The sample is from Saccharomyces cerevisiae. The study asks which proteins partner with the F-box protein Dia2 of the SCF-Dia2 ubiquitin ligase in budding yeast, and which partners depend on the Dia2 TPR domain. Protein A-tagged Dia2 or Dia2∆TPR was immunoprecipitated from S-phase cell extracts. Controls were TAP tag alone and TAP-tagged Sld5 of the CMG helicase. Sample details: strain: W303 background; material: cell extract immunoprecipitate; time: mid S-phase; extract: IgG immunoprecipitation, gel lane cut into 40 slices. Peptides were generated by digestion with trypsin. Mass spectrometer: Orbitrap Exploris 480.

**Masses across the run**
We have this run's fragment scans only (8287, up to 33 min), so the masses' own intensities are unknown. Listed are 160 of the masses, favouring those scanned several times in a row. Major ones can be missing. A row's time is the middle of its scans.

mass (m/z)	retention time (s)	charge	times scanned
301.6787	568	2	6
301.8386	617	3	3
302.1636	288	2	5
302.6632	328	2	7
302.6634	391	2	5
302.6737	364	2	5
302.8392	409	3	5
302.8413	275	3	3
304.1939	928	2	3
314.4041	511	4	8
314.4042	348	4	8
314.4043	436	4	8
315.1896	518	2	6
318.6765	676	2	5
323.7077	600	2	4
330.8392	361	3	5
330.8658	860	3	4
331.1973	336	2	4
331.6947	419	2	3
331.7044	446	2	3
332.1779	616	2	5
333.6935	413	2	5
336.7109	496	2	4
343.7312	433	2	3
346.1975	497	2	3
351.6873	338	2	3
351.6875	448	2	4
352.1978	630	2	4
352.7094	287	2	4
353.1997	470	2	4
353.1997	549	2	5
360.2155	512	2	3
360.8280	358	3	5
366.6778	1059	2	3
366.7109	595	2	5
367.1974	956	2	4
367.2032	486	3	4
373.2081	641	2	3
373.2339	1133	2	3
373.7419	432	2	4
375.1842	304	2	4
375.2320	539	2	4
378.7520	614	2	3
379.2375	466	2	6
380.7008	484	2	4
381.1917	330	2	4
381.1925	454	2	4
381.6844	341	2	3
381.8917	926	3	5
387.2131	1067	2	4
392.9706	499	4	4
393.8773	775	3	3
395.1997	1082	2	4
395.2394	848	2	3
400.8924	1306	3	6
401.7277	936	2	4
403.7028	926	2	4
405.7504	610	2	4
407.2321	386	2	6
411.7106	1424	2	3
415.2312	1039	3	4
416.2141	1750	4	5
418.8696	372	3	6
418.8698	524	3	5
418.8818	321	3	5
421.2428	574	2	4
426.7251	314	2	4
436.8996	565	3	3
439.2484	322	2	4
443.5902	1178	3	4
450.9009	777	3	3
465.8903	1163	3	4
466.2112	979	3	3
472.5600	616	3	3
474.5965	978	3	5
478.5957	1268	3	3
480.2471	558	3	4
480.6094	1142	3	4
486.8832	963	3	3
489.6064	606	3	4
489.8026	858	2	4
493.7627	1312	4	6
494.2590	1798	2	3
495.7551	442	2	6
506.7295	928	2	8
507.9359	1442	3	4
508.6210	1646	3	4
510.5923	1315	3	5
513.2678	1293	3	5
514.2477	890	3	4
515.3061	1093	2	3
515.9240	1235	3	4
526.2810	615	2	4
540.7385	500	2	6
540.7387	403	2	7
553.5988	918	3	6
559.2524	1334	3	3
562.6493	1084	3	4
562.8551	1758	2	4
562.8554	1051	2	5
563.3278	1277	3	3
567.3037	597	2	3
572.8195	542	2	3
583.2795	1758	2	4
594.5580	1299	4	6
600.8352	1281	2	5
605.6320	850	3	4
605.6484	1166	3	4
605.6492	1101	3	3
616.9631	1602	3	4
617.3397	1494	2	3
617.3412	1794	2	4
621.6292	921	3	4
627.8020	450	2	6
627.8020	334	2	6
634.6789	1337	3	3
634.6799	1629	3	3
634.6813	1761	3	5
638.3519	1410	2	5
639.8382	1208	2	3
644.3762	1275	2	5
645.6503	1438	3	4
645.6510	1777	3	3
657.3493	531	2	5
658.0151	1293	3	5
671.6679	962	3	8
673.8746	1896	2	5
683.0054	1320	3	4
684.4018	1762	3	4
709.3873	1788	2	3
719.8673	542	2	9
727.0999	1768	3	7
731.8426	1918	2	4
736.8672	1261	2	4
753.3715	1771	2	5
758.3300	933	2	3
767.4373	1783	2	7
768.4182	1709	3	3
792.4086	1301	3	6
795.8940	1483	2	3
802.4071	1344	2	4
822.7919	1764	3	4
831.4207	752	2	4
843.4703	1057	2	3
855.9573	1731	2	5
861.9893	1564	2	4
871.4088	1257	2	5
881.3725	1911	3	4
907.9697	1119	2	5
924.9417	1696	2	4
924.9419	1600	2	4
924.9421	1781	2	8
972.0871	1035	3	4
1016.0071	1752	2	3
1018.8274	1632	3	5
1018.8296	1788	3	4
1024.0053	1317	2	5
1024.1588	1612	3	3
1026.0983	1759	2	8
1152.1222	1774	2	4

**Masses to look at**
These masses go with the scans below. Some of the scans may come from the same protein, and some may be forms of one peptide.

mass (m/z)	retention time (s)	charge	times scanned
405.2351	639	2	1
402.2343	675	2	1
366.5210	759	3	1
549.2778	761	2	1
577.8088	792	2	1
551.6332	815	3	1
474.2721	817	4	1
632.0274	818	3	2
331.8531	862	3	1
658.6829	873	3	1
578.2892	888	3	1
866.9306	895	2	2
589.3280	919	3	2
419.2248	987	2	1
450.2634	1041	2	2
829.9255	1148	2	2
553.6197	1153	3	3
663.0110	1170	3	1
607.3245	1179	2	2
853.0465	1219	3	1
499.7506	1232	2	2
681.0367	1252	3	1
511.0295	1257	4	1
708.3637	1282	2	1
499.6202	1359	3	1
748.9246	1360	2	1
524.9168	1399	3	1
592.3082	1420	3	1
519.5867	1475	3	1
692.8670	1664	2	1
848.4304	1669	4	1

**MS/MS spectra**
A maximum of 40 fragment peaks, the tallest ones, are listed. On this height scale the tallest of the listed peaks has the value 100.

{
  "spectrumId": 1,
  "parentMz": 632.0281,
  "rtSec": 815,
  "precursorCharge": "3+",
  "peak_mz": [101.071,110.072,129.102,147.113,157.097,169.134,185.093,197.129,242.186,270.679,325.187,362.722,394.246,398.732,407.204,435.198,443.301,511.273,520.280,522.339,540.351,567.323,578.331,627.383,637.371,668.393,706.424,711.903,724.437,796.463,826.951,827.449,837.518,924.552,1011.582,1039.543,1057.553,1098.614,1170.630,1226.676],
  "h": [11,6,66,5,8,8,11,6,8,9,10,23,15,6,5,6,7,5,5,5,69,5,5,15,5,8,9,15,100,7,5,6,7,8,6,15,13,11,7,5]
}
Plausible peptides: {"IKTEPVQSSSLPSPPAKK": 0.99}
Protein: DNA topoisomerase 1 (TOP1, P04786)
Peak identities: 101.071 Q immonium | 129.102 y1-H2O | 147.113 y1 | 157.097 int PS-CO | 169.134 int PV-CO | 185.093 int PS | 197.129 int PV | 242.186 b2 | 270.679 y5^2+ | 325.187 int PVQ | 362.722 y7^2+ | 394.246 int PPAK | 398.732 b7^2+ | 443.301 y4 | 520.280 b10-H2O^2+ | 540.351 y5 | 578.331 int PSPPAK | 627.383 y6 | 668.393 b6 | 706.424 y7-H2O | 711.903 y14^2+ | 724.437 y7 | 796.463 b7 | 826.951 y16^2+ | 827.449 y16^2+ 13C | 837.518 y8 | 924.552 y9 | 1011.582 y10 | 1039.543 b10-H2O | 1057.553 b10 | 1098.614 y11 | 1170.630 b11 | 1226.676 y12

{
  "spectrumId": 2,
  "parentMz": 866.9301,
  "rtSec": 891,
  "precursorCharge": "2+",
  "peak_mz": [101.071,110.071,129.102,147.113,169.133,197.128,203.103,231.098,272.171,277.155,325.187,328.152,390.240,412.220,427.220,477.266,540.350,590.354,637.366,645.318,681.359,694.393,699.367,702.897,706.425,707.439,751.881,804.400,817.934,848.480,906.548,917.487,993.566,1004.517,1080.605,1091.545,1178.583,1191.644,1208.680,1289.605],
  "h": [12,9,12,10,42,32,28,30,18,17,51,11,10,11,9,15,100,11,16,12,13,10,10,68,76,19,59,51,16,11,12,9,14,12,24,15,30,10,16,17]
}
Plausible peptides: {"TEPVQSSSLPS(ph)PPAKK": 0.99}
Protein: DNA topoisomerase 1 (TOP1, P04786)
Peak identities: 101.071 Q immonium | 129.102 y1-H2O | 147.113 y1 | 169.133 int PV-CO | 197.128 int PV | 203.103 a2 | 231.098 b2 | 325.187 int PVQ | 328.152 b3 | 412.220 int PVQS | 427.220 b4 | 540.350 y5 | 702.897 y14-H3PO4^2+ | 706.425 y7-H3PO4 | 751.881 y14^2+ | 804.400 y7 | 817.934 parent-H3PO4^2+ | 906.548 y9-H3PO4 | 917.487 y8 | 993.566 y10-H3PO4 | 1004.517 y9 | 1080.605 y11-H3PO4 | 1091.545 y10 | 1178.583 y11 | 1289.605 y12-NH3

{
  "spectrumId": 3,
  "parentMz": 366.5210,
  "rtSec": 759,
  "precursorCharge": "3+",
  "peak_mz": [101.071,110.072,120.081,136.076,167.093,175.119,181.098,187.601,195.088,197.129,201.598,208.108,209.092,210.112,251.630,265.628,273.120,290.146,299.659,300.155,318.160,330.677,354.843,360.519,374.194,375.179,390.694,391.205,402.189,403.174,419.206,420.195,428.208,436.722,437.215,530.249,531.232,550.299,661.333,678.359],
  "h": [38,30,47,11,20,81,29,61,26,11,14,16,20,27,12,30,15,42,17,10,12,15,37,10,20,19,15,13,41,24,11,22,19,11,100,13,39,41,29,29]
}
Plausible peptides: {"QPGHQLFDR": 0.99}
Protein: DNA topoisomerase 1 (TOP1, P04786)
Peak identities: 101.071 a1 | 110.072 H immonium | 120.081 F immonium | 167.093 int GH-CO | 175.119 y1 | 195.088 int GH | 201.598 b4-H2O^2+ | 208.108 b2-H2O | 209.092 b2-NH3 | 265.628 b5-H2O^2+ | 273.120 y2-NH3 | 290.146 y2 | 330.677 y5-H2O^2+ | 360.519 parent-H2O^3+ | 402.189 b4-H2O | 403.174 b4-NH3 | 419.206 y3-H2O | 420.195 b4 | 428.208 y7-NH3^2+ | 436.722 y7^2+ | 437.215 y3 | 530.249 b5-H2O | 531.232 b5-NH3 | 550.299 y4 | 678.359 y5

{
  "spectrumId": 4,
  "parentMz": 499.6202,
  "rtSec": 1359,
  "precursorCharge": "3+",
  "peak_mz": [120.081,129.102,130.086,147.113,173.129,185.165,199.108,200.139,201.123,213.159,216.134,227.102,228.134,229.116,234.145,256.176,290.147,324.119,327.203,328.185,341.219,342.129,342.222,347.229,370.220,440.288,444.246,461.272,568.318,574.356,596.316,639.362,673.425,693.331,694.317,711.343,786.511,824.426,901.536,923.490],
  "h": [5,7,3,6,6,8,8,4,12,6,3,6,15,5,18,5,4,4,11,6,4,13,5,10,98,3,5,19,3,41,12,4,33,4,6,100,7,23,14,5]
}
Plausible peptides: {"RVNPEDIVLNLSK": 0.99}
Protein: DNA topoisomerase 1 (TOP1, P04786)
Peak identities: 120.081 b2-NH3^2+ | 129.102 y1-H2O | 130.086 y1-NH3 | 147.113 y1 | 173.129 int LS-CO | 185.165 int IV-CO | 199.108 int PE-CO | 200.139 int LN-CO | 201.123 int LS | 213.159 int IV | 216.134 y2-H2O | 227.102 int PE | 228.134 int LN | 229.116 int DI | 234.145 y2 | 256.176 b2 | 290.147 b5-NH3^2+ | 324.119 int PED-H2O | 327.203 int VLN | 328.185 int DIV | 341.219 int LNL | 342.129 int PED | 342.222 a3 | 347.229 y3 | 370.220 b3 | 440.288 int IVLN | 444.246 y4-NH3 | 461.272 y4 | 568.318 a5 | 574.356 y5 | 596.316 b5 | 673.425 y6 | 693.331 b6-H2O | 694.317 b6-NH3 | 711.343 b6 | 786.511 y7 | 824.426 b7 | 901.536 y8 | 923.490 b8

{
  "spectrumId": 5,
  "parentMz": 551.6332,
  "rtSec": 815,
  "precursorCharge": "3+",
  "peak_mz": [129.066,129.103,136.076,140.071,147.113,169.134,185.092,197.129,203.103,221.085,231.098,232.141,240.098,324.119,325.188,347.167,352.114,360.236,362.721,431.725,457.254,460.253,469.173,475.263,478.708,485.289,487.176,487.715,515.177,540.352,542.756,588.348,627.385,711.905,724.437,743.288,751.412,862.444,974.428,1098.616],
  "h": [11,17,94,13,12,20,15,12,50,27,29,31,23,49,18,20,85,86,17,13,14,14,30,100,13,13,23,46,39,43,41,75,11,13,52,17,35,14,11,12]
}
Relative to scan 2, the neutral mass is about 79.97 Da lighter. Recurring here: that scan's b2, y1 and y5. Moved by the same mass, divided by the ion's charge: that scan's y7 to 724.437, y11 to 1098.616, y14^2+ to 711.905.
Plausible peptides: {"TEPVQSSSLPSPPAKK": 0.90}
Protein: DNA topoisomerase 1 (TOP1, P04786)
Peak identities: 129.103 y1-H2O | 147.113 y1 | 203.103 a2 | 231.098 b2 | 362.721 y7^2+ | 540.352 y5 | 627.385 y6 | 711.905 y14^2+ | 724.437 y7 | 1098.616 y11

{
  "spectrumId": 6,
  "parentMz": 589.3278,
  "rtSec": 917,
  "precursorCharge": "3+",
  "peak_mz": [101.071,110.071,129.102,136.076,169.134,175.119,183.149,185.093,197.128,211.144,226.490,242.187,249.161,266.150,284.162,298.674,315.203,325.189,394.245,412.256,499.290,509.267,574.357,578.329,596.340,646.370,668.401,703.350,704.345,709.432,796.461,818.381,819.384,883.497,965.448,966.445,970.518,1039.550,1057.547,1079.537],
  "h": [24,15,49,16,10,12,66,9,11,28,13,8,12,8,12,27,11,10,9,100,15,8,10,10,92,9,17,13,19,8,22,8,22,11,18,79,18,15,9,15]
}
Against scan 1, this peptide measures about 128.10 Da lighter. Recurring here: scan 1's b2, b6, b7 and b10. Moved by the same mass, divided by the ion's charge: scan 1's y4 to 315.203 (y3 here), y5 to 412.256 (y4 here), y6 to 499.290 (y5 here), y7 to 596.340 (y6 here), y7^2+ to 298.674 (y6^2+ here).
Plausible peptides: {"IKTEPVQSSSLPSPPAK": 0.99}
Protein: DNA topoisomerase 1 (TOP1, P04786)
Peak identities: 101.071 Q immonium | 129.102 y1-H2O | 169.134 int PV-CO | 183.149 int LP-CO | 185.093 int PS | 197.128 int PV | 211.144 int LP | 242.187 b2 | 266.150 int PPA | 298.674 y6^2+ | 315.203 y3 | 325.189 int PVQ | 394.245 y4-H2O | 412.256 y4 | 499.290 y5 | 578.329 y6-H2O | 596.340 y6 | 668.401 b6 | 709.432 y7 | 796.461 b7 | 883.497 b8 | 970.518 b9 | 1039.550 b10-H2O | 1057.547 b10

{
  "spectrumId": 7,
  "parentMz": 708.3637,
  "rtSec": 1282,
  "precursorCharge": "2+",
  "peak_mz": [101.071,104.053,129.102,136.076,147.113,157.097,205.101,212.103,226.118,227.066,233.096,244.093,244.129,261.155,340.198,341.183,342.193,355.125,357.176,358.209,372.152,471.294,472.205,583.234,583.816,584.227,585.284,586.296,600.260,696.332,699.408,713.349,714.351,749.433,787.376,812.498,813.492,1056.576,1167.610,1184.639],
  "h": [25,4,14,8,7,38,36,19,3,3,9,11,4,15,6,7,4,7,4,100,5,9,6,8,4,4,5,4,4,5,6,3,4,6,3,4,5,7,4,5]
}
Plausible peptides: {"TMQDQLDLIPNK": 0.99}
Protein: DNA topoisomerase 1 (TOP1, P04786)
Peak identities: 101.071 Q immonium | 104.053 M immonium | 129.102 y1-H2O | 147.113 y1 | 205.101 a2 | 212.103 int PN | 233.096 b2 | 244.093 int QD | 244.129 y2-NH3 | 261.155 y2 | 340.198 y3-H2O | 341.183 y3-NH3 | 357.176 int DQL | 358.209 y3 | 372.152 int QDQ | 471.294 y4 | 472.205 int DQLD | 699.408 y6

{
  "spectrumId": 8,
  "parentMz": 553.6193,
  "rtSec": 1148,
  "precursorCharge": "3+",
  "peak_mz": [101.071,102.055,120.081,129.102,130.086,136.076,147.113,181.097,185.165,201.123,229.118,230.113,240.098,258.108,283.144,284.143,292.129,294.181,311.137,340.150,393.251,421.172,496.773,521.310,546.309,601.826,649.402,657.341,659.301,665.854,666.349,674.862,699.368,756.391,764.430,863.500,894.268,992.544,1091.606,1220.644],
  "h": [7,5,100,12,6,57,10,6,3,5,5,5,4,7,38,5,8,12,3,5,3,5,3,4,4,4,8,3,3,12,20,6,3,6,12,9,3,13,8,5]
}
Plausible peptides: {"FYQEVEVDKQVFK": 0.99}
Protein: DNA topoisomerase 1 (TOP1, P04786)
Peak identities: 101.071 Q immonium | 102.055 E immonium | 120.081 F immonium | 129.102 y1-H2O | 130.086 y1-NH3 | 136.076 Y immonium | 147.113 y1 | 201.123 int EV-CO | 229.118 int EV | 230.113 int QE-CO | 240.098 int QE-H2O | 258.108 int QE | 283.144 a2 | 292.129 int YQ | 294.181 y2 | 311.137 b2 | 393.251 y3 | 421.172 int YQE | 496.773 y8^2+ | 521.310 y4 | 546.309 y9^2+ | 601.826 y10-H2O^2+ | 649.402 y5 | 665.854 y11-H2O^2+ | 666.349 y11-NH3^2+ | 674.862 y11^2+ | 756.391 y12^2+ | 764.430 y6 | 863.500 y7 | 992.544 y8 | 1091.606 y9 | 1220.644 y10

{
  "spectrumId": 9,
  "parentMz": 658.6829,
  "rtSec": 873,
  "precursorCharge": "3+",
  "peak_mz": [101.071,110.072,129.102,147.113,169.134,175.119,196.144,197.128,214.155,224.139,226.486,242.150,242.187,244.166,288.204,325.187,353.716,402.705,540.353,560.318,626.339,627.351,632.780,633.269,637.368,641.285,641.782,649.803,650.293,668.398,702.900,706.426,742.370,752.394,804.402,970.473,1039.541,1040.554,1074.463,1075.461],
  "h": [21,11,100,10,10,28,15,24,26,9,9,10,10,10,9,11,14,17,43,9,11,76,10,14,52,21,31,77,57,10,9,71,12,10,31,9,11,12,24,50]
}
Compared with scan 1, the neutral mass is about 79.96 Da heavier. Recurring here: that scan's b2, b6, y1 and y5. Shifted by that mass, divided by the ion's charge: that scan's y7 to 804.402, y7^2+ to 402.705.
Plausible peptides: {"IKTEPVQSSSLPS(ph)PPAKK": 0.90}
Protein: DNA topoisomerase 1 (TOP1, P04786)
Peak identities: 101.071 Q immonium | 129.102 y1-H2O | 147.113 y1 | 242.187 b2 | 325.187 int PVQ | 353.716 y7-H3PO4^2+ | 402.705 y7^2+ | 540.353 y5 | 668.398 b6 | 702.900 y14-H3PO4^2+ | 706.426 y7-H3PO4 | 804.402 y7 | 1039.541 b10-H2O

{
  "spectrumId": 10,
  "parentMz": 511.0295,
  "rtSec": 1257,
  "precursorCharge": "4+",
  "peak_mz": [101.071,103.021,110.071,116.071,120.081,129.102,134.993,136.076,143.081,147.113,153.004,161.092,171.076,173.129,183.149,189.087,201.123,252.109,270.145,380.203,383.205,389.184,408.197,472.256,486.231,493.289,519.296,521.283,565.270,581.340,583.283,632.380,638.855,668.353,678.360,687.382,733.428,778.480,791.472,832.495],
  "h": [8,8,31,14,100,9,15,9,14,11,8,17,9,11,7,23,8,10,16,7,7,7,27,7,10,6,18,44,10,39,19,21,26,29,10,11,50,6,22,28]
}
Plausible peptides: {"HNGVIFPPPYQPLPSHIK": 0.90}
Protein: DNA topoisomerase 1 (TOP1, P04786)
Peak identities: 101.071 Q immonium | 110.071 H immonium | 120.081 F immonium | 129.102 y1-H2O | 136.076 Y immonium | 147.113 y1 | 252.109 b2 | 380.203 a4 | 383.205 b7^2+ | 389.184 int PYQ | 408.197 b4 | 486.231 int PPYQ | 493.289 a5 | 521.283 b5 | 581.340 y5 | 583.283 int PPPYQ | 638.855 y11^2+ | 668.353 b6 | 687.382 y12^2+ | 791.472 y7

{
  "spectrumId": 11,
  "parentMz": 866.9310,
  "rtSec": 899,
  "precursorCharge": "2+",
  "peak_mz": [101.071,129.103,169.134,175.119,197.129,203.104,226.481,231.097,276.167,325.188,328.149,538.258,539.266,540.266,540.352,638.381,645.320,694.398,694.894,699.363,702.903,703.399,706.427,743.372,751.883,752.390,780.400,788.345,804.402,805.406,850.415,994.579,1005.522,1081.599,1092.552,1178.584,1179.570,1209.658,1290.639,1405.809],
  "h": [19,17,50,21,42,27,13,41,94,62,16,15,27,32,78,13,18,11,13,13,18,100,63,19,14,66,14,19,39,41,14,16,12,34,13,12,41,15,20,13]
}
Same precursor as scan 2 and at about the same time. Recurring here: that scan's b2, b3, y5, y7, y11 and y14^2+.
Plausible peptides: {"TEPVQSSSLPS(ph)PPAKK": 0.85}
Protein: DNA topoisomerase 1 (TOP1, P04786)
Peak identities: 101.071 Q immonium | 129.103 y1-H2O | 203.104 a2 | 231.097 b2 | 325.188 int PVQ | 328.149 b3 | 540.352 y5 | 702.903 y14-H3PO4^2+ | 706.427 y7-H3PO4 | 743.372 y14-NH3^2+ | 751.883 y14^2+ | 804.402 y7 | 805.406 y7 13C | 1178.584 y11

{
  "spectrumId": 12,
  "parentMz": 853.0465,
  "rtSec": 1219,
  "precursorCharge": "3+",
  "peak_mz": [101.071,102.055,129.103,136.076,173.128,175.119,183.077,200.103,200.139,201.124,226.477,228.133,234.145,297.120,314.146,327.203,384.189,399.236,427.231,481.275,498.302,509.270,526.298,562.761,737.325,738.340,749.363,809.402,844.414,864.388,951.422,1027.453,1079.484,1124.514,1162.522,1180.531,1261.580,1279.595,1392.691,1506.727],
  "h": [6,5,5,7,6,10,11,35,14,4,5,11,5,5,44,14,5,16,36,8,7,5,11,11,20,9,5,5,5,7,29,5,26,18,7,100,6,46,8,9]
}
Plausible peptides: {"VASMNSASLQDEAEPYDSDEAISK": 0.60}
Protein: DNA topoisomerase 1 (TOP1, P04786), if the peptide is right
Peak identities: 101.071 Q immonium | 102.055 E immonium | 129.103 y1-H2O | 136.076 Y immonium | 201.124 y4-NH3^2+ | 234.145 y2 | 562.761 y10^2+ | 749.363 y7 | 864.388 y8 | 1027.453 y9 | 1124.514 y10

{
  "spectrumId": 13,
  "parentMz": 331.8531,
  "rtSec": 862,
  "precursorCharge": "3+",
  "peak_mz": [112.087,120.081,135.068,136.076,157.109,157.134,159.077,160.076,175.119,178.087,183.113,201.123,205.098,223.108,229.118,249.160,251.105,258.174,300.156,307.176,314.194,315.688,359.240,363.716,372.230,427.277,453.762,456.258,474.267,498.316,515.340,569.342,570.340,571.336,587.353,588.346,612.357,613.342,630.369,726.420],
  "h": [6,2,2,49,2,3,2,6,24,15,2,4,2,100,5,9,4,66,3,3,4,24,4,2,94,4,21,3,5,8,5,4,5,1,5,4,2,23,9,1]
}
Plausible peptides: {"SYIDAIRR": 0.99}
Protein: DNA topoisomerase 1 (TOP1, P04786)
Peak identities: 112.087 R-NH3 immonium | 136.076 Y immonium | 157.109 y1-H2O | 175.119 y1 | 201.123 int ID-CO | 223.108 a2 | 229.118 int ID | 251.105 b2 | 258.174 y4^2+ | 300.156 int IDA | 307.176 y5-NH3^2+ | 314.194 y2-NH3 | 315.688 y5^2+ | 363.716 y6-NH3^2+ | 372.230 y6^2+ | 427.277 y3-NH3 | 453.762 y7^2+ | 456.258 int DAIR | 498.316 y4-NH3 | 515.340 y4 | 612.357 y5-H2O | 613.342 y5-NH3 | 630.369 y5 | 726.420 y6-NH3

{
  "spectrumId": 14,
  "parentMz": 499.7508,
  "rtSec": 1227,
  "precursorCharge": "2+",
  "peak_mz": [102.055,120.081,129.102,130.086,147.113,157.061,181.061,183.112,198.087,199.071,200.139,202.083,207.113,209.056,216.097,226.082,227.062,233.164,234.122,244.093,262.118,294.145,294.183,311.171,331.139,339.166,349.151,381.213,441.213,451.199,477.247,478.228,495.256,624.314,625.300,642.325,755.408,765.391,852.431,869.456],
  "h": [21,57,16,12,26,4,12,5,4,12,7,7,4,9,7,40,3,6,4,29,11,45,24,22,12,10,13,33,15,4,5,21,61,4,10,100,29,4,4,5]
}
Plausible peptides: {"ENIFNSFK": 0.99}
Protein: DNA topoisomerase 1 (TOP1, P04786)
Peak identities: 102.055 a1 | 120.081 F immonium | 129.102 y1-H2O | 130.086 y1-NH3 | 147.113 y1 | 202.083 int NS | 216.097 a2 | 226.082 b2-H2O | 234.122 int FN-CO | 244.093 b2 | 262.118 int FN | 294.183 y2 | 331.139 int FNS-H2O | 339.166 b3-H2O | 349.151 int FNS | 381.213 y3 | 477.247 y4-H2O | 478.228 y4-NH3 | 495.256 y4 | 624.314 y5-H2O | 625.300 y5-NH3 | 642.325 y5 | 755.408 y6 | 852.431 y7-NH3 | 869.456 y7

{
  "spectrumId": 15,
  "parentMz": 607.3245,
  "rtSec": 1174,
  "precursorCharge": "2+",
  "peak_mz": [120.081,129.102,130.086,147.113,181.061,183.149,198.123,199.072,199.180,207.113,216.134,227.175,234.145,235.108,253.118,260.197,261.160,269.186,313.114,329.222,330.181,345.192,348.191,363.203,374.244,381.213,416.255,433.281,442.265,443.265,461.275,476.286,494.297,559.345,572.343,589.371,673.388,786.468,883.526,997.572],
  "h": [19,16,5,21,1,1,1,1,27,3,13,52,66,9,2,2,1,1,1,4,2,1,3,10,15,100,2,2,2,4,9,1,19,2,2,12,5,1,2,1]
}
Plausible peptides: {"ESGGPLNGIEIK": 0.90}
Protein: DNA topoisomerase 1 (TOP1, P04786)
Peak identities: 129.102 y1-H2O | 130.086 y1-NH3 | 147.113 y1 | 199.072 b2-H2O | 260.197 y2 | 313.114 b4-H2O | 442.265 y8^2+ | 559.345 y5 | 673.388 y6 | 786.468 y7 | 883.526 y8 | 997.572 y10

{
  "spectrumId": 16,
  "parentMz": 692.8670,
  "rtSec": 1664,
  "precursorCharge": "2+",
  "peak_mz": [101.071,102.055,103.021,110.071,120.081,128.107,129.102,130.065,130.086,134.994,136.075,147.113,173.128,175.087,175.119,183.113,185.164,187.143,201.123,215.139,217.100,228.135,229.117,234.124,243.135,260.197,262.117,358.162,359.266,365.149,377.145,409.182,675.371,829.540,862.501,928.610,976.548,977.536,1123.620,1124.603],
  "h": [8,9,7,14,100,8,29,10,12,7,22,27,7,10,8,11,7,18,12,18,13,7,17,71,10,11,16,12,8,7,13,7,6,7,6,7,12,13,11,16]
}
Plausible peptides: {"NFFNDFLQVLK": 0.99}
Protein: DNA topoisomerase 1 (TOP1, P04786)
Peak identities: 101.071 Q immonium | 120.081 F immonium | 129.102 y1-H2O | 130.086 y1-NH3 | 147.113 y1 | 228.135 int QV | 234.124 a2 | 260.197 y2 | 262.117 b2 | 359.266 y3 | 377.145 int FND | 409.182 b3 | 862.501 y7 | 976.548 y8 | 1123.620 y9

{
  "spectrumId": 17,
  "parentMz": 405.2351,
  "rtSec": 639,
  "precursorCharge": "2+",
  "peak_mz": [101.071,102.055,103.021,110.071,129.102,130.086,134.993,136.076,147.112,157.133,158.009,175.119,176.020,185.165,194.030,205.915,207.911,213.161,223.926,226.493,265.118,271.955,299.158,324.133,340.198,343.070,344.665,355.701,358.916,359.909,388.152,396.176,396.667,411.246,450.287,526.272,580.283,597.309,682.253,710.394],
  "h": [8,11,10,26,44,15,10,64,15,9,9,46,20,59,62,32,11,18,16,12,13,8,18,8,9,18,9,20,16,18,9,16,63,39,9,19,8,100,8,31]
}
Plausible peptides: {"VLADHVR": 0.99}
Protein: Alanine--tRNA ligase, mitochondrial (ALA1, P40825)
Peak identities: 110.071 H immonium | 175.119 y1 | 185.165 a2 | 213.161 b2 | 299.158 y5^2+ | 324.133 int ADH | 355.701 y6^2+ | 411.246 y3 | 526.272 y4 | 580.283 y5-NH3 | 597.309 y5 | 710.394 y6

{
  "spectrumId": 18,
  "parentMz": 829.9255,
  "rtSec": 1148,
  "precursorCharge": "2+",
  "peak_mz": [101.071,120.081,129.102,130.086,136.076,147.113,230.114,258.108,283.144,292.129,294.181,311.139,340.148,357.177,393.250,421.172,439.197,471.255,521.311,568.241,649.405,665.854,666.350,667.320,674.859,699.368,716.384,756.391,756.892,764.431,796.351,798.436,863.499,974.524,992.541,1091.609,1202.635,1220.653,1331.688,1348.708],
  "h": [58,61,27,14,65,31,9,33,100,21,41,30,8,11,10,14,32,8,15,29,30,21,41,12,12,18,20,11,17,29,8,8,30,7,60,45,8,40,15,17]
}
Same neutral mass as scan 8, in a different charge state and at about the same time. Recurring here: that scan's y5, y6, y7, y8, y9, y10, y11^2+ and y12^2+.
Plausible peptides: {"FYQEVEVDKQVFK": 0.99}
Protein: DNA topoisomerase 1 (TOP1, P04786)
Peak identities: 101.071 Q immonium | 120.081 F immonium | 129.102 y1-H2O | 130.086 y1-NH3 | 136.076 Y immonium | 147.113 y1 | 230.114 int QE-CO | 258.108 int QE | 283.144 a2 | 292.129 int YQ | 294.181 y2 | 311.139 b2 | 357.177 int QEV | 393.250 y3 | 421.172 int YQE | 439.197 b3 | 471.255 int VDKQ | 521.311 y4 | 568.241 b4 | 649.405 y5 | 665.854 y11-H2O^2+ | 666.350 y11-NH3^2+ | 674.859 y11^2+ | 756.391 y12^2+ | 756.892 y12^2+ 13C | 764.431 y6 | 796.351 b6 | 863.499 y7 | 974.524 y8-H2O | 992.541 y8 | 1091.609 y9 | 1202.635 y10-H2O | 1220.653 y10 | 1331.688 y11-NH3 | 1348.708 y11

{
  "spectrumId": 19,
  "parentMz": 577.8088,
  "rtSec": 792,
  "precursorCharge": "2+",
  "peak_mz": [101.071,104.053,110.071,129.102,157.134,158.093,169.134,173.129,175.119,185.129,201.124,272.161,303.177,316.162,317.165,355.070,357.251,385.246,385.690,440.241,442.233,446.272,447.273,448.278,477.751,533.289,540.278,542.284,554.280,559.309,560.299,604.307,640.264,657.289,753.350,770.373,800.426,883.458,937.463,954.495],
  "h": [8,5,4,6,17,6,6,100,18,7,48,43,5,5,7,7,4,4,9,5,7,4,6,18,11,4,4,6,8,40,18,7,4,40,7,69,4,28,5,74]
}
Plausible peptides: {"TVAILCNHQR": 0.99}
Protein: DNA topoisomerase 1 (TOP1, P04786)
Peak identities: 101.071 Q immonium | 110.071 H immonium | 157.134 int AI-CO | 158.093 y1-NH3 | 173.129 a2 | 175.119 y1 | 185.129 int AI | 201.124 b2 | 272.161 b3 | 303.177 y2 | 357.251 a4 | 385.246 b4 | 385.690 y6^2+ | 440.241 y3 | 442.233 y7^2+ | 477.751 y8^2+ | 554.280 y4 | 640.264 y5-NH3 | 657.289 y5 | 753.350 y6-NH3 | 770.373 y6 | 883.458 y7 | 937.463 y8-NH3 | 954.495 y8

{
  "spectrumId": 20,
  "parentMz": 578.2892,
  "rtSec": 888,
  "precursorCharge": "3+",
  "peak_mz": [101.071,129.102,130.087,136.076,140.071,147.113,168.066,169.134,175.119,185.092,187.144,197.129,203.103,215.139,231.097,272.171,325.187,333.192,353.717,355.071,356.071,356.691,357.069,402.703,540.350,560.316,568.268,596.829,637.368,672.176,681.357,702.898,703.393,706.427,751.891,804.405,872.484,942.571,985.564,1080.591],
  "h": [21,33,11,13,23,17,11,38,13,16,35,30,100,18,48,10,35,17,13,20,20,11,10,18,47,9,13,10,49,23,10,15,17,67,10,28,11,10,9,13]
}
Same neutral mass as scan 2, at another charge and at about the same time. Shared peaks include scan 2's b2, y1, y5, y7 and y14^2+.
Plausible peptides: {"TEPVQSSSLPS(ph)PPAKK": 0.90}
Protein: DNA topoisomerase 1 (TOP1, P04786)
Peak identities: 101.071 Q immonium | 129.102 y1-H2O | 130.087 y1-NH3 | 147.113 y1 | 169.134 int PV-CO | 197.129 int PV | 203.103 a2 | 231.097 b2 | 325.187 int PVQ | 353.717 y7-H3PO4^2+ | 402.703 y7^2+ | 540.350 y5 | 702.898 y14-H3PO4^2+ | 703.393 y14-H3PO4^2+ 13C | 706.427 y7-H3PO4 | 751.891 y14^2+ | 804.405 y7 | 1080.591 y11-H3PO4

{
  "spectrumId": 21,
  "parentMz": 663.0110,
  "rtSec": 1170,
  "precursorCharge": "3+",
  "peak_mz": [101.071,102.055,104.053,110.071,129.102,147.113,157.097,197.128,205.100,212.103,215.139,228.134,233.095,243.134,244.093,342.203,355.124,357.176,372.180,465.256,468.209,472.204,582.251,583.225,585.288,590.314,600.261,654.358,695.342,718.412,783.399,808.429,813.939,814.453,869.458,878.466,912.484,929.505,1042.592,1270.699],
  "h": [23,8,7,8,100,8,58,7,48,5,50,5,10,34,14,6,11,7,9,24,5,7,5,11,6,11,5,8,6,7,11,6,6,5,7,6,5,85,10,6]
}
Relative to scan 7, this peptide measures about 571.30 Da heavier. The peaks in common include that scan's b2 and y1. Shifted by that mass: that scan's y3 to 929.505 (y9 here), y4 to 1042.592 (y10 here), y6 to 1270.699 (y12 here).
Plausible peptides: {"TMQDQLDLIPNKGSVAEK": 0.90}
Protein: DNA topoisomerase 1 (TOP1, P04786)
Peak identities: 101.071 Q immonium | 102.055 E immonium | 104.053 M immonium | 129.102 y1-H2O | 147.113 y1 | 205.100 a2 | 233.095 b2 | 342.203 int LDL | 357.176 int DQL | 465.256 y9^2+ | 472.204 int DQLD | 590.314 y6 | 718.412 y7 | 813.939 y15^2+ | 869.458 y16-NH3^2+ | 912.484 y9-NH3 | 929.505 y9 | 1042.592 y10 | 1270.699 y12

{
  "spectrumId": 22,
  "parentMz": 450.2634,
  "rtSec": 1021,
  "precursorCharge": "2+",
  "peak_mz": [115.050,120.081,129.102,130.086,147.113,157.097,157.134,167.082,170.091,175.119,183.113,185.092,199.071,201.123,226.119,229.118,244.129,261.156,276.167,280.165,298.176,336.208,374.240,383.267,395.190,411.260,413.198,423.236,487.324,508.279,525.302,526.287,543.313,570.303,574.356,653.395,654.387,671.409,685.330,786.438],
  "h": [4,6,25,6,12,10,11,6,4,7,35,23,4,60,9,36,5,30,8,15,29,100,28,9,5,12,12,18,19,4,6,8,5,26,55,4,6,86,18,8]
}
Plausible peptides: {"LDPSILNK": 0.99}
Protein: DNA topoisomerase 1 (TOP1, P04786)
Peak identities: 129.102 y1-H2O | 130.086 y1-NH3 | 147.113 y1 | 157.097 int PS-CO | 167.082 int PS-H2O | 185.092 int PS | 201.123 a2 | 229.118 b2 | 244.129 y2-NH3 | 261.156 y2 | 298.176 a3 | 336.208 y6^2+ | 374.240 y3 | 395.190 b4-H2O | 411.260 int PSIL | 413.198 b4 | 487.324 y4 | 508.279 b5-H2O | 525.302 int PSILN | 526.287 b5 | 574.356 y5 | 653.395 y6-H2O | 654.387 y6-NH3 | 671.409 y6 | 786.438 y7

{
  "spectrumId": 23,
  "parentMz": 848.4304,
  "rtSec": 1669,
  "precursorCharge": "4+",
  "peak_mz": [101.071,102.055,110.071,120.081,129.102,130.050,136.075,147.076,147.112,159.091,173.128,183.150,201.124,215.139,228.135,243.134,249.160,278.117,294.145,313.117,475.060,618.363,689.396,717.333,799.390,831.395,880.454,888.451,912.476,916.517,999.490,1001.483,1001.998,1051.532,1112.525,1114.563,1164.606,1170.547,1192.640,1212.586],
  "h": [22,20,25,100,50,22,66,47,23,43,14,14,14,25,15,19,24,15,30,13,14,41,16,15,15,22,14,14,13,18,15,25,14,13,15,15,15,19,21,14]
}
Plausible peptides: {"LYYDGKPVDLPPQAEEVAGFFAALLESDHAK": 0.60}
Protein: DNA topoisomerase 1 (TOP1, P04786), if the peptide is right
Peak identities: 101.071 Q immonium | 102.055 E immonium | 110.071 H immonium | 120.081 F immonium | 129.102 y1-H2O | 136.075 Y immonium | 147.112 y1 | 201.124 y2-NH3 | 228.135 int VAG | 249.160 a2 | 799.390 y7 | 912.476 y8 | 1164.606 b10

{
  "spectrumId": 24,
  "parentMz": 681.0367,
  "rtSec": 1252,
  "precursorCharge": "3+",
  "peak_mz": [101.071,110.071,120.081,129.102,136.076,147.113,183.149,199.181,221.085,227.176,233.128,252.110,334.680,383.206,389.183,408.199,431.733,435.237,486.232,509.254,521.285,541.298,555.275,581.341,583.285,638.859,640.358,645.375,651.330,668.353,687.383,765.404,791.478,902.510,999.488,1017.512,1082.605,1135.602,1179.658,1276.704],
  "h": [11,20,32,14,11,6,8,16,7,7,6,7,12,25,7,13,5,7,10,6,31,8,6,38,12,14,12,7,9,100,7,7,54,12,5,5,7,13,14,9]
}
The same neutral mass as scan 10, at another charge and at about the same time. Recurring here: that scan's b5, b6, b7^2+, y1, y5, y7, y11^2+ and y12^2+.
Plausible peptides: {"HNGVIFPPPYQPLPSHIK": 0.99}
Protein: DNA topoisomerase 1 (TOP1, P04786)
Peak identities: 101.071 Q immonium | 110.071 H immonium | 120.081 F immonium | 129.102 y1-H2O | 136.076 Y immonium | 147.113 y1 | 252.110 b2 | 334.680 b6^2+ | 383.206 b7^2+ | 389.183 int PYQ | 408.199 b4 | 431.733 b8^2+ | 435.237 int LPSH | 486.232 int PPYQ | 521.285 b5 | 581.341 y5 | 583.285 int PPPYQ | 638.859 y11^2+ | 640.358 a6 | 645.375 int PLPSHI | 651.330 b6-NH3 | 668.353 b6 | 687.383 y12^2+ | 765.404 b7 | 791.478 y7 | 902.510 y8-NH3 | 1082.605 y9 | 1179.658 y10 | 1276.704 y11

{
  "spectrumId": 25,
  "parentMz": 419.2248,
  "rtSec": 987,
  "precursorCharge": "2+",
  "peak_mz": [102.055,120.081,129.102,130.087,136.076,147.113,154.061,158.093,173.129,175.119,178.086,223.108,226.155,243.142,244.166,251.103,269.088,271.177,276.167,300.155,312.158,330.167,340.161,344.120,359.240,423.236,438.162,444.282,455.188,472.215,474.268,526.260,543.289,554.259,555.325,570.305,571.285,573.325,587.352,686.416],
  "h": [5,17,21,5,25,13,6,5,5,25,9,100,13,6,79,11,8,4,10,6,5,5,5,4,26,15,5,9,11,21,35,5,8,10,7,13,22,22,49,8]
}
Compared with scan 13, the neutral mass is about 156.10 Da lighter. Recurring here: that scan's b2 and y1. Shifted by that mass: that scan's y4 to 359.240 (y3 here), y5 to 474.268 (y4 here).
Plausible peptides: {"SYIDAIR": 0.75}
Protein: DNA topoisomerase 1 (TOP1, P04786), if the peptide is right
Peak identities: 136.076 Y immonium | 158.093 y1-NH3 | 175.119 y1 | 223.108 a2 | 251.103 b2 | 271.177 y2-NH3 | 300.155 int IDA | 359.240 y3 | 474.268 y4 | 587.352 y5

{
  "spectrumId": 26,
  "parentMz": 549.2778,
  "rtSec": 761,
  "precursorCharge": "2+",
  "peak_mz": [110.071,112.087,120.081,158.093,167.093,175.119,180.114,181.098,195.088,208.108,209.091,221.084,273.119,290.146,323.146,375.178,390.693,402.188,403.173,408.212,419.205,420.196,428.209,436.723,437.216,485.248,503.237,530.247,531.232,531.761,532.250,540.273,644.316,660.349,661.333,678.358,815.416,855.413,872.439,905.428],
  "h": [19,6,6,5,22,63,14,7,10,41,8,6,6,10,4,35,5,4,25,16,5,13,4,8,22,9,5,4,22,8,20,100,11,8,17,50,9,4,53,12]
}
The same neutral mass as scan 3, in a different charge state and at about the same time. The peaks in common include that scan's b4, y1, y2, y3, y5 and y7^2+.
Plausible peptides: {"QPGHQLFDR": 0.99}
Protein: DNA topoisomerase 1 (TOP1, P04786)
Peak identities: 110.071 H immonium | 112.087 R-NH3 immonium | 120.081 F immonium | 158.093 y1-NH3 | 167.093 int GH-CO | 175.119 y1 | 195.088 int GH | 208.108 b2-H2O | 209.091 b2-NH3 | 273.119 y2-NH3 | 290.146 y2 | 323.146 int GHQ | 402.188 b4-H2O | 403.173 b4-NH3 | 408.212 y6^2+ | 419.205 y3-H2O | 420.196 b4 | 428.209 y7-NH3^2+ | 436.723 y7^2+ | 437.216 y3 | 485.248 y8^2+ | 530.247 b5-H2O | 531.232 b5-NH3 | 540.273 parent-H2O^2+ | 644.316 b6-NH3 | 660.349 y5-H2O | 678.358 y5 | 815.416 y6 | 855.413 y7-NH3 | 872.439 y7 | 905.428 b8-H2O

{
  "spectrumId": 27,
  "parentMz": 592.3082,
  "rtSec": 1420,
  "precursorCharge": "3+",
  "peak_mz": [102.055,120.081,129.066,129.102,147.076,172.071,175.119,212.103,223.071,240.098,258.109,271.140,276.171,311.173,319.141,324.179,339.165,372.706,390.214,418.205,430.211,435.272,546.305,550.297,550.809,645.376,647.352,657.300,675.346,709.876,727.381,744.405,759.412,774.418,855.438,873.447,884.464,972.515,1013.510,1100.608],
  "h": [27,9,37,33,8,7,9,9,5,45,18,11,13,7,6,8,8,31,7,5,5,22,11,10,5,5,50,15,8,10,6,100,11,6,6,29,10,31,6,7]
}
Plausible peptides: {"EQVGNFKVEPPDLFR": 0.99}
Protein: DNA topoisomerase 1 (TOP1, P04786)
Peak identities: 102.055 a1 | 120.081 F immonium | 172.071 int GN | 175.119 y1 | 240.098 b2-H2O | 258.109 b2 | 271.140 int VGN | 276.171 int FK | 319.141 int GNF | 324.179 y5^2+ | 339.165 b3-H2O | 372.706 y6^2+ | 390.214 int NFK | 435.272 y3 | 550.297 y4 | 550.809 y9^2+ | 647.352 y5 | 657.300 b6-H2O | 709.876 y12^2+ | 744.405 y6 | 759.412 y13^2+ | 855.438 y7-H2O | 873.447 y7 | 884.464 b8-H2O | 972.515 y8 | 1013.510 b9-H2O | 1100.608 y9

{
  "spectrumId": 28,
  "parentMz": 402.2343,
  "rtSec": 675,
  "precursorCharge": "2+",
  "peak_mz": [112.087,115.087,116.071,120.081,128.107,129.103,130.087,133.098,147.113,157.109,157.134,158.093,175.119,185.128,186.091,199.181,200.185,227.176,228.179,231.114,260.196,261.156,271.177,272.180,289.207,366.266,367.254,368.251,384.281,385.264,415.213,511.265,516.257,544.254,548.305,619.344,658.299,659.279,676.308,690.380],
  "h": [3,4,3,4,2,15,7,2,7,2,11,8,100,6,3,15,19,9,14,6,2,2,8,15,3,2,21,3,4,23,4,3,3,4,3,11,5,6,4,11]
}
Plausible peptides: {"LAANSSLK": 0.99}
Protein: DNA topoisomerase 1 (TOP1, P04786)
Peak identities: 129.103 y1-H2O | 130.087 y1-NH3 | 147.113 y1 | 157.134 a2 | 185.128 b2 | 260.196 y2 | 548.305 y5 | 619.344 y6 | 690.380 y7

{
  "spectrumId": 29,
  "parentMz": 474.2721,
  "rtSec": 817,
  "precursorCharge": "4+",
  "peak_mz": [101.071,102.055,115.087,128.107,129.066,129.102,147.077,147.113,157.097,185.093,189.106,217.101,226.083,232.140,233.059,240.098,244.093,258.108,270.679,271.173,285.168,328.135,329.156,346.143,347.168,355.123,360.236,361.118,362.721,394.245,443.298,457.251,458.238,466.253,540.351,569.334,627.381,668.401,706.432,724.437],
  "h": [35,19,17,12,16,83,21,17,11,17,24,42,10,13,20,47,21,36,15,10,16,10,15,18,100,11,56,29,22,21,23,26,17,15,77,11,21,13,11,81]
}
Same neutral mass as scan 1, at another charge and at about the same time. Shared peaks include that scan's b6, y1, y4, y5, y5^2+, y6, y7 and y7^2+.
Plausible peptides: {"IKTEPVQSSSLPSPPAKK": 0.90}
Protein: DNA topoisomerase 1 (TOP1, P04786)
Peak identities: 101.071 Q immonium | 102.055 E immonium | 129.102 y1-H2O | 147.113 y1 | 270.679 y5^2+ | 285.168 b5^2+ | 362.721 y7^2+ | 394.245 int PPAK | 443.298 y4 | 540.351 y5 | 569.334 b5 | 627.381 y6 | 668.401 b6 | 706.432 y7-H2O | 724.437 y7

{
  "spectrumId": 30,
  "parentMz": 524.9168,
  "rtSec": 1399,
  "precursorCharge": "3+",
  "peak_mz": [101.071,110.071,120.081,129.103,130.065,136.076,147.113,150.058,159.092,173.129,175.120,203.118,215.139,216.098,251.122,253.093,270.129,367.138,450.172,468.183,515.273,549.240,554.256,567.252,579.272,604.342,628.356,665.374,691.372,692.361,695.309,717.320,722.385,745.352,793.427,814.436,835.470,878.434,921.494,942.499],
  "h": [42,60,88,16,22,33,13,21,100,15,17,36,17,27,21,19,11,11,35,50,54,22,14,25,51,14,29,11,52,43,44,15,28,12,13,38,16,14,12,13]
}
Plausible peptides: {"HDNTVQWLAM(ox)WR": 0.98}
Protein: DNA topoisomerase 1 (TOP1, P04786)
Peak identities: 101.071 Q immonium | 110.071 H immonium | 159.092 W immonium | 175.120 y1 | 216.098 int NT | 253.093 b2 | 367.138 b3 | 450.172 b4-H2O | 468.183 b4 | 515.273 y4-CH4SO | 549.240 b5-H2O | 567.252 b5 | 579.272 y4 | 628.356 y5-CH4SO | 692.361 y5 | 695.309 b6 | 814.436 y6-CH4SO | 878.434 y6 | 942.499 y7-CH4SO

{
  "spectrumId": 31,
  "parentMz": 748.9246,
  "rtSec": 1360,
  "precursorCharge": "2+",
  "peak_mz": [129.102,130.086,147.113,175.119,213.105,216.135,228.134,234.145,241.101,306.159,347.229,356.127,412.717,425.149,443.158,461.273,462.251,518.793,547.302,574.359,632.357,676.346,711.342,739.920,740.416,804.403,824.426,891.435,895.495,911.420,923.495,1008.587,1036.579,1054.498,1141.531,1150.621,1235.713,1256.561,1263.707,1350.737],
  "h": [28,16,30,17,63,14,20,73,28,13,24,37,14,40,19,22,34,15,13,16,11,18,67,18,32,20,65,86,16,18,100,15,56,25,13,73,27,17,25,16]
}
The same neutral mass as scan 4, at another charge and at about the same time. Recurring here: scan 4's b6, b7, b8, y1, y2, y3, y4 and y5.
Plausible peptides: {"RVNPEDIVLNLSK": 0.99}
Protein: DNA topoisomerase 1 (TOP1, P04786)
Peak identities: 129.102 y1-H2O | 130.086 y1-NH3 | 147.113 y1 | 216.135 y2-H2O | 228.134 int LN | 234.145 y2 | 347.229 y3 | 412.717 b7^2+ | 461.273 y4 | 462.251 b8^2+ | 518.793 b9^2+ | 574.359 y5 | 632.357 b11^2+ | 711.342 b6 | 739.920 parent-H2O^2+ | 740.416 parent-NH3^2+ | 824.426 b7 | 895.495 a8 | 923.495 b8 | 1008.587 a9 | 1036.579 b9 | 1150.621 b10 | 1235.713 a11 | 1263.707 b11 | 1350.737 b12

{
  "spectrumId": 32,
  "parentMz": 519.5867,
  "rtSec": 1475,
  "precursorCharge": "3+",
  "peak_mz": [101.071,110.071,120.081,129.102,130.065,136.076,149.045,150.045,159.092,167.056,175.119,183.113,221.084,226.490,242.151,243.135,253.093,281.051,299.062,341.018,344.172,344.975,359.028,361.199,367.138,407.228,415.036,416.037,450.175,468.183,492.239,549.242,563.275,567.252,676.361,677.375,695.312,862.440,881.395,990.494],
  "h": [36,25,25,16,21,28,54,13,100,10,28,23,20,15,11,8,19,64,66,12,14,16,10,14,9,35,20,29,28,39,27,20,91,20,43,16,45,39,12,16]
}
Compared with scan 30, the neutral mass is about 15.99 Da lighter. Recurring here: scan 30's b2, b3, b4, b5, b6 and y1. Shifted by that mass: scan 30's y4 to 563.275, y5 to 676.361, y6 to 862.440.
Plausible peptides: {"HDNTVQWLAMWR": 0.99}
Protein: DNA topoisomerase 1 (TOP1, P04786)
Peak identities: 101.071 Q immonium | 110.071 H immonium | 159.092 W immonium | 175.119 y1 | 253.093 b2 | 344.172 y2-NH3 | 361.199 y2 | 367.138 b3 | 450.175 b4-H2O | 468.183 b4 | 492.239 y3 | 549.242 b5-H2O | 563.275 y4 | 567.252 b5 | 676.361 y5 | 695.312 b6 | 862.440 y6 | 881.395 b7 | 990.494 y7

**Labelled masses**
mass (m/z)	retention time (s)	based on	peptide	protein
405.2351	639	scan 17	VLADHVR	ALA1
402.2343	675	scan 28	LAANSSLK	TOP1
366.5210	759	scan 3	QPGHQLFDR	TOP1
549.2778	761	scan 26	QPGHQLFDR	TOP1
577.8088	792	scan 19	TVAILCNHQR	TOP1
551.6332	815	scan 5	TEPVQSSSLPSPPAKK	TOP1
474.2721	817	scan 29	IKTEPVQSSSLPSPPAKK	TOP1
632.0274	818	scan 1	IKTEPVQSSSLPSPPAKK	TOP1
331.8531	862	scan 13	SYIDAIRR	TOP1
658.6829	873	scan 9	IKTEPVQSSSLPS(ph)PPAKK	TOP1
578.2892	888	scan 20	TEPVQSSSLPS(ph)PPAKK	TOP1
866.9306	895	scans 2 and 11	TEPVQSSSLPS(ph)PPAKK	TOP1
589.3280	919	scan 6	IKTEPVQSSSLPSPPAK	TOP1
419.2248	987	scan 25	SYIDAIR (uncertain)	TOP1, if the peptide is right
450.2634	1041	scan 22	LDPSILNK	TOP1
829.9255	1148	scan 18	FYQEVEVDKQVFK	TOP1
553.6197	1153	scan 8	FYQEVEVDKQVFK	TOP1
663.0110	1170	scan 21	TMQDQLDLIPNKGSVAEK	TOP1
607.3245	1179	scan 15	ESGGPLNGIEIK	TOP1
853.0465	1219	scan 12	VASMNSASLQDEAEPYDSDEAISK (uncertain)	TOP1, if the peptide is right
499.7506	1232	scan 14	ENIFNSFK	TOP1
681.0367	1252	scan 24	HNGVIFPPPYQPLPSHIK	TOP1
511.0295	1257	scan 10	HNGVIFPPPYQPLPSHIK	TOP1
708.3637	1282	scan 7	TMQDQLDLIPNK	TOP1
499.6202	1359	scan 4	RVNPEDIVLNLSK	TOP1
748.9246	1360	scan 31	RVNPEDIVLNLSK	TOP1
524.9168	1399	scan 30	HDNTVQWLAM(ox)WR	TOP1
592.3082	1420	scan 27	EQVGNFKVEPPDLFR	TOP1
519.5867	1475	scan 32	HDNTVQWLAMWR	TOP1
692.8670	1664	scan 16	NFFNDFLQVLK	TOP1
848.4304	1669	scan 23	LYYDGKPVDLPPQAEEVAGFFAALLESDHAK (uncertain)	TOP1, if the peptide is right

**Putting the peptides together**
- Scans 1, 2, 3, 4, 5, 6, 7, 8, 9, 10, 11, 13, 14, 15, 16, 18, 19, 20, 21, 22, 24, 26, 27, 28, 29, 30, 31 and 32: 18 peptides of DNA topoisomerase 1 (TOP1, P04786). These scans cover residues 64-81, 150-167, 205-227, 280-294, 308-320, 338-357, 361-368, 384-391, 463-475, 486-502, 524-541 and 551-560 of its 769 residues. Scans 12, 23 and 25 may belong here too.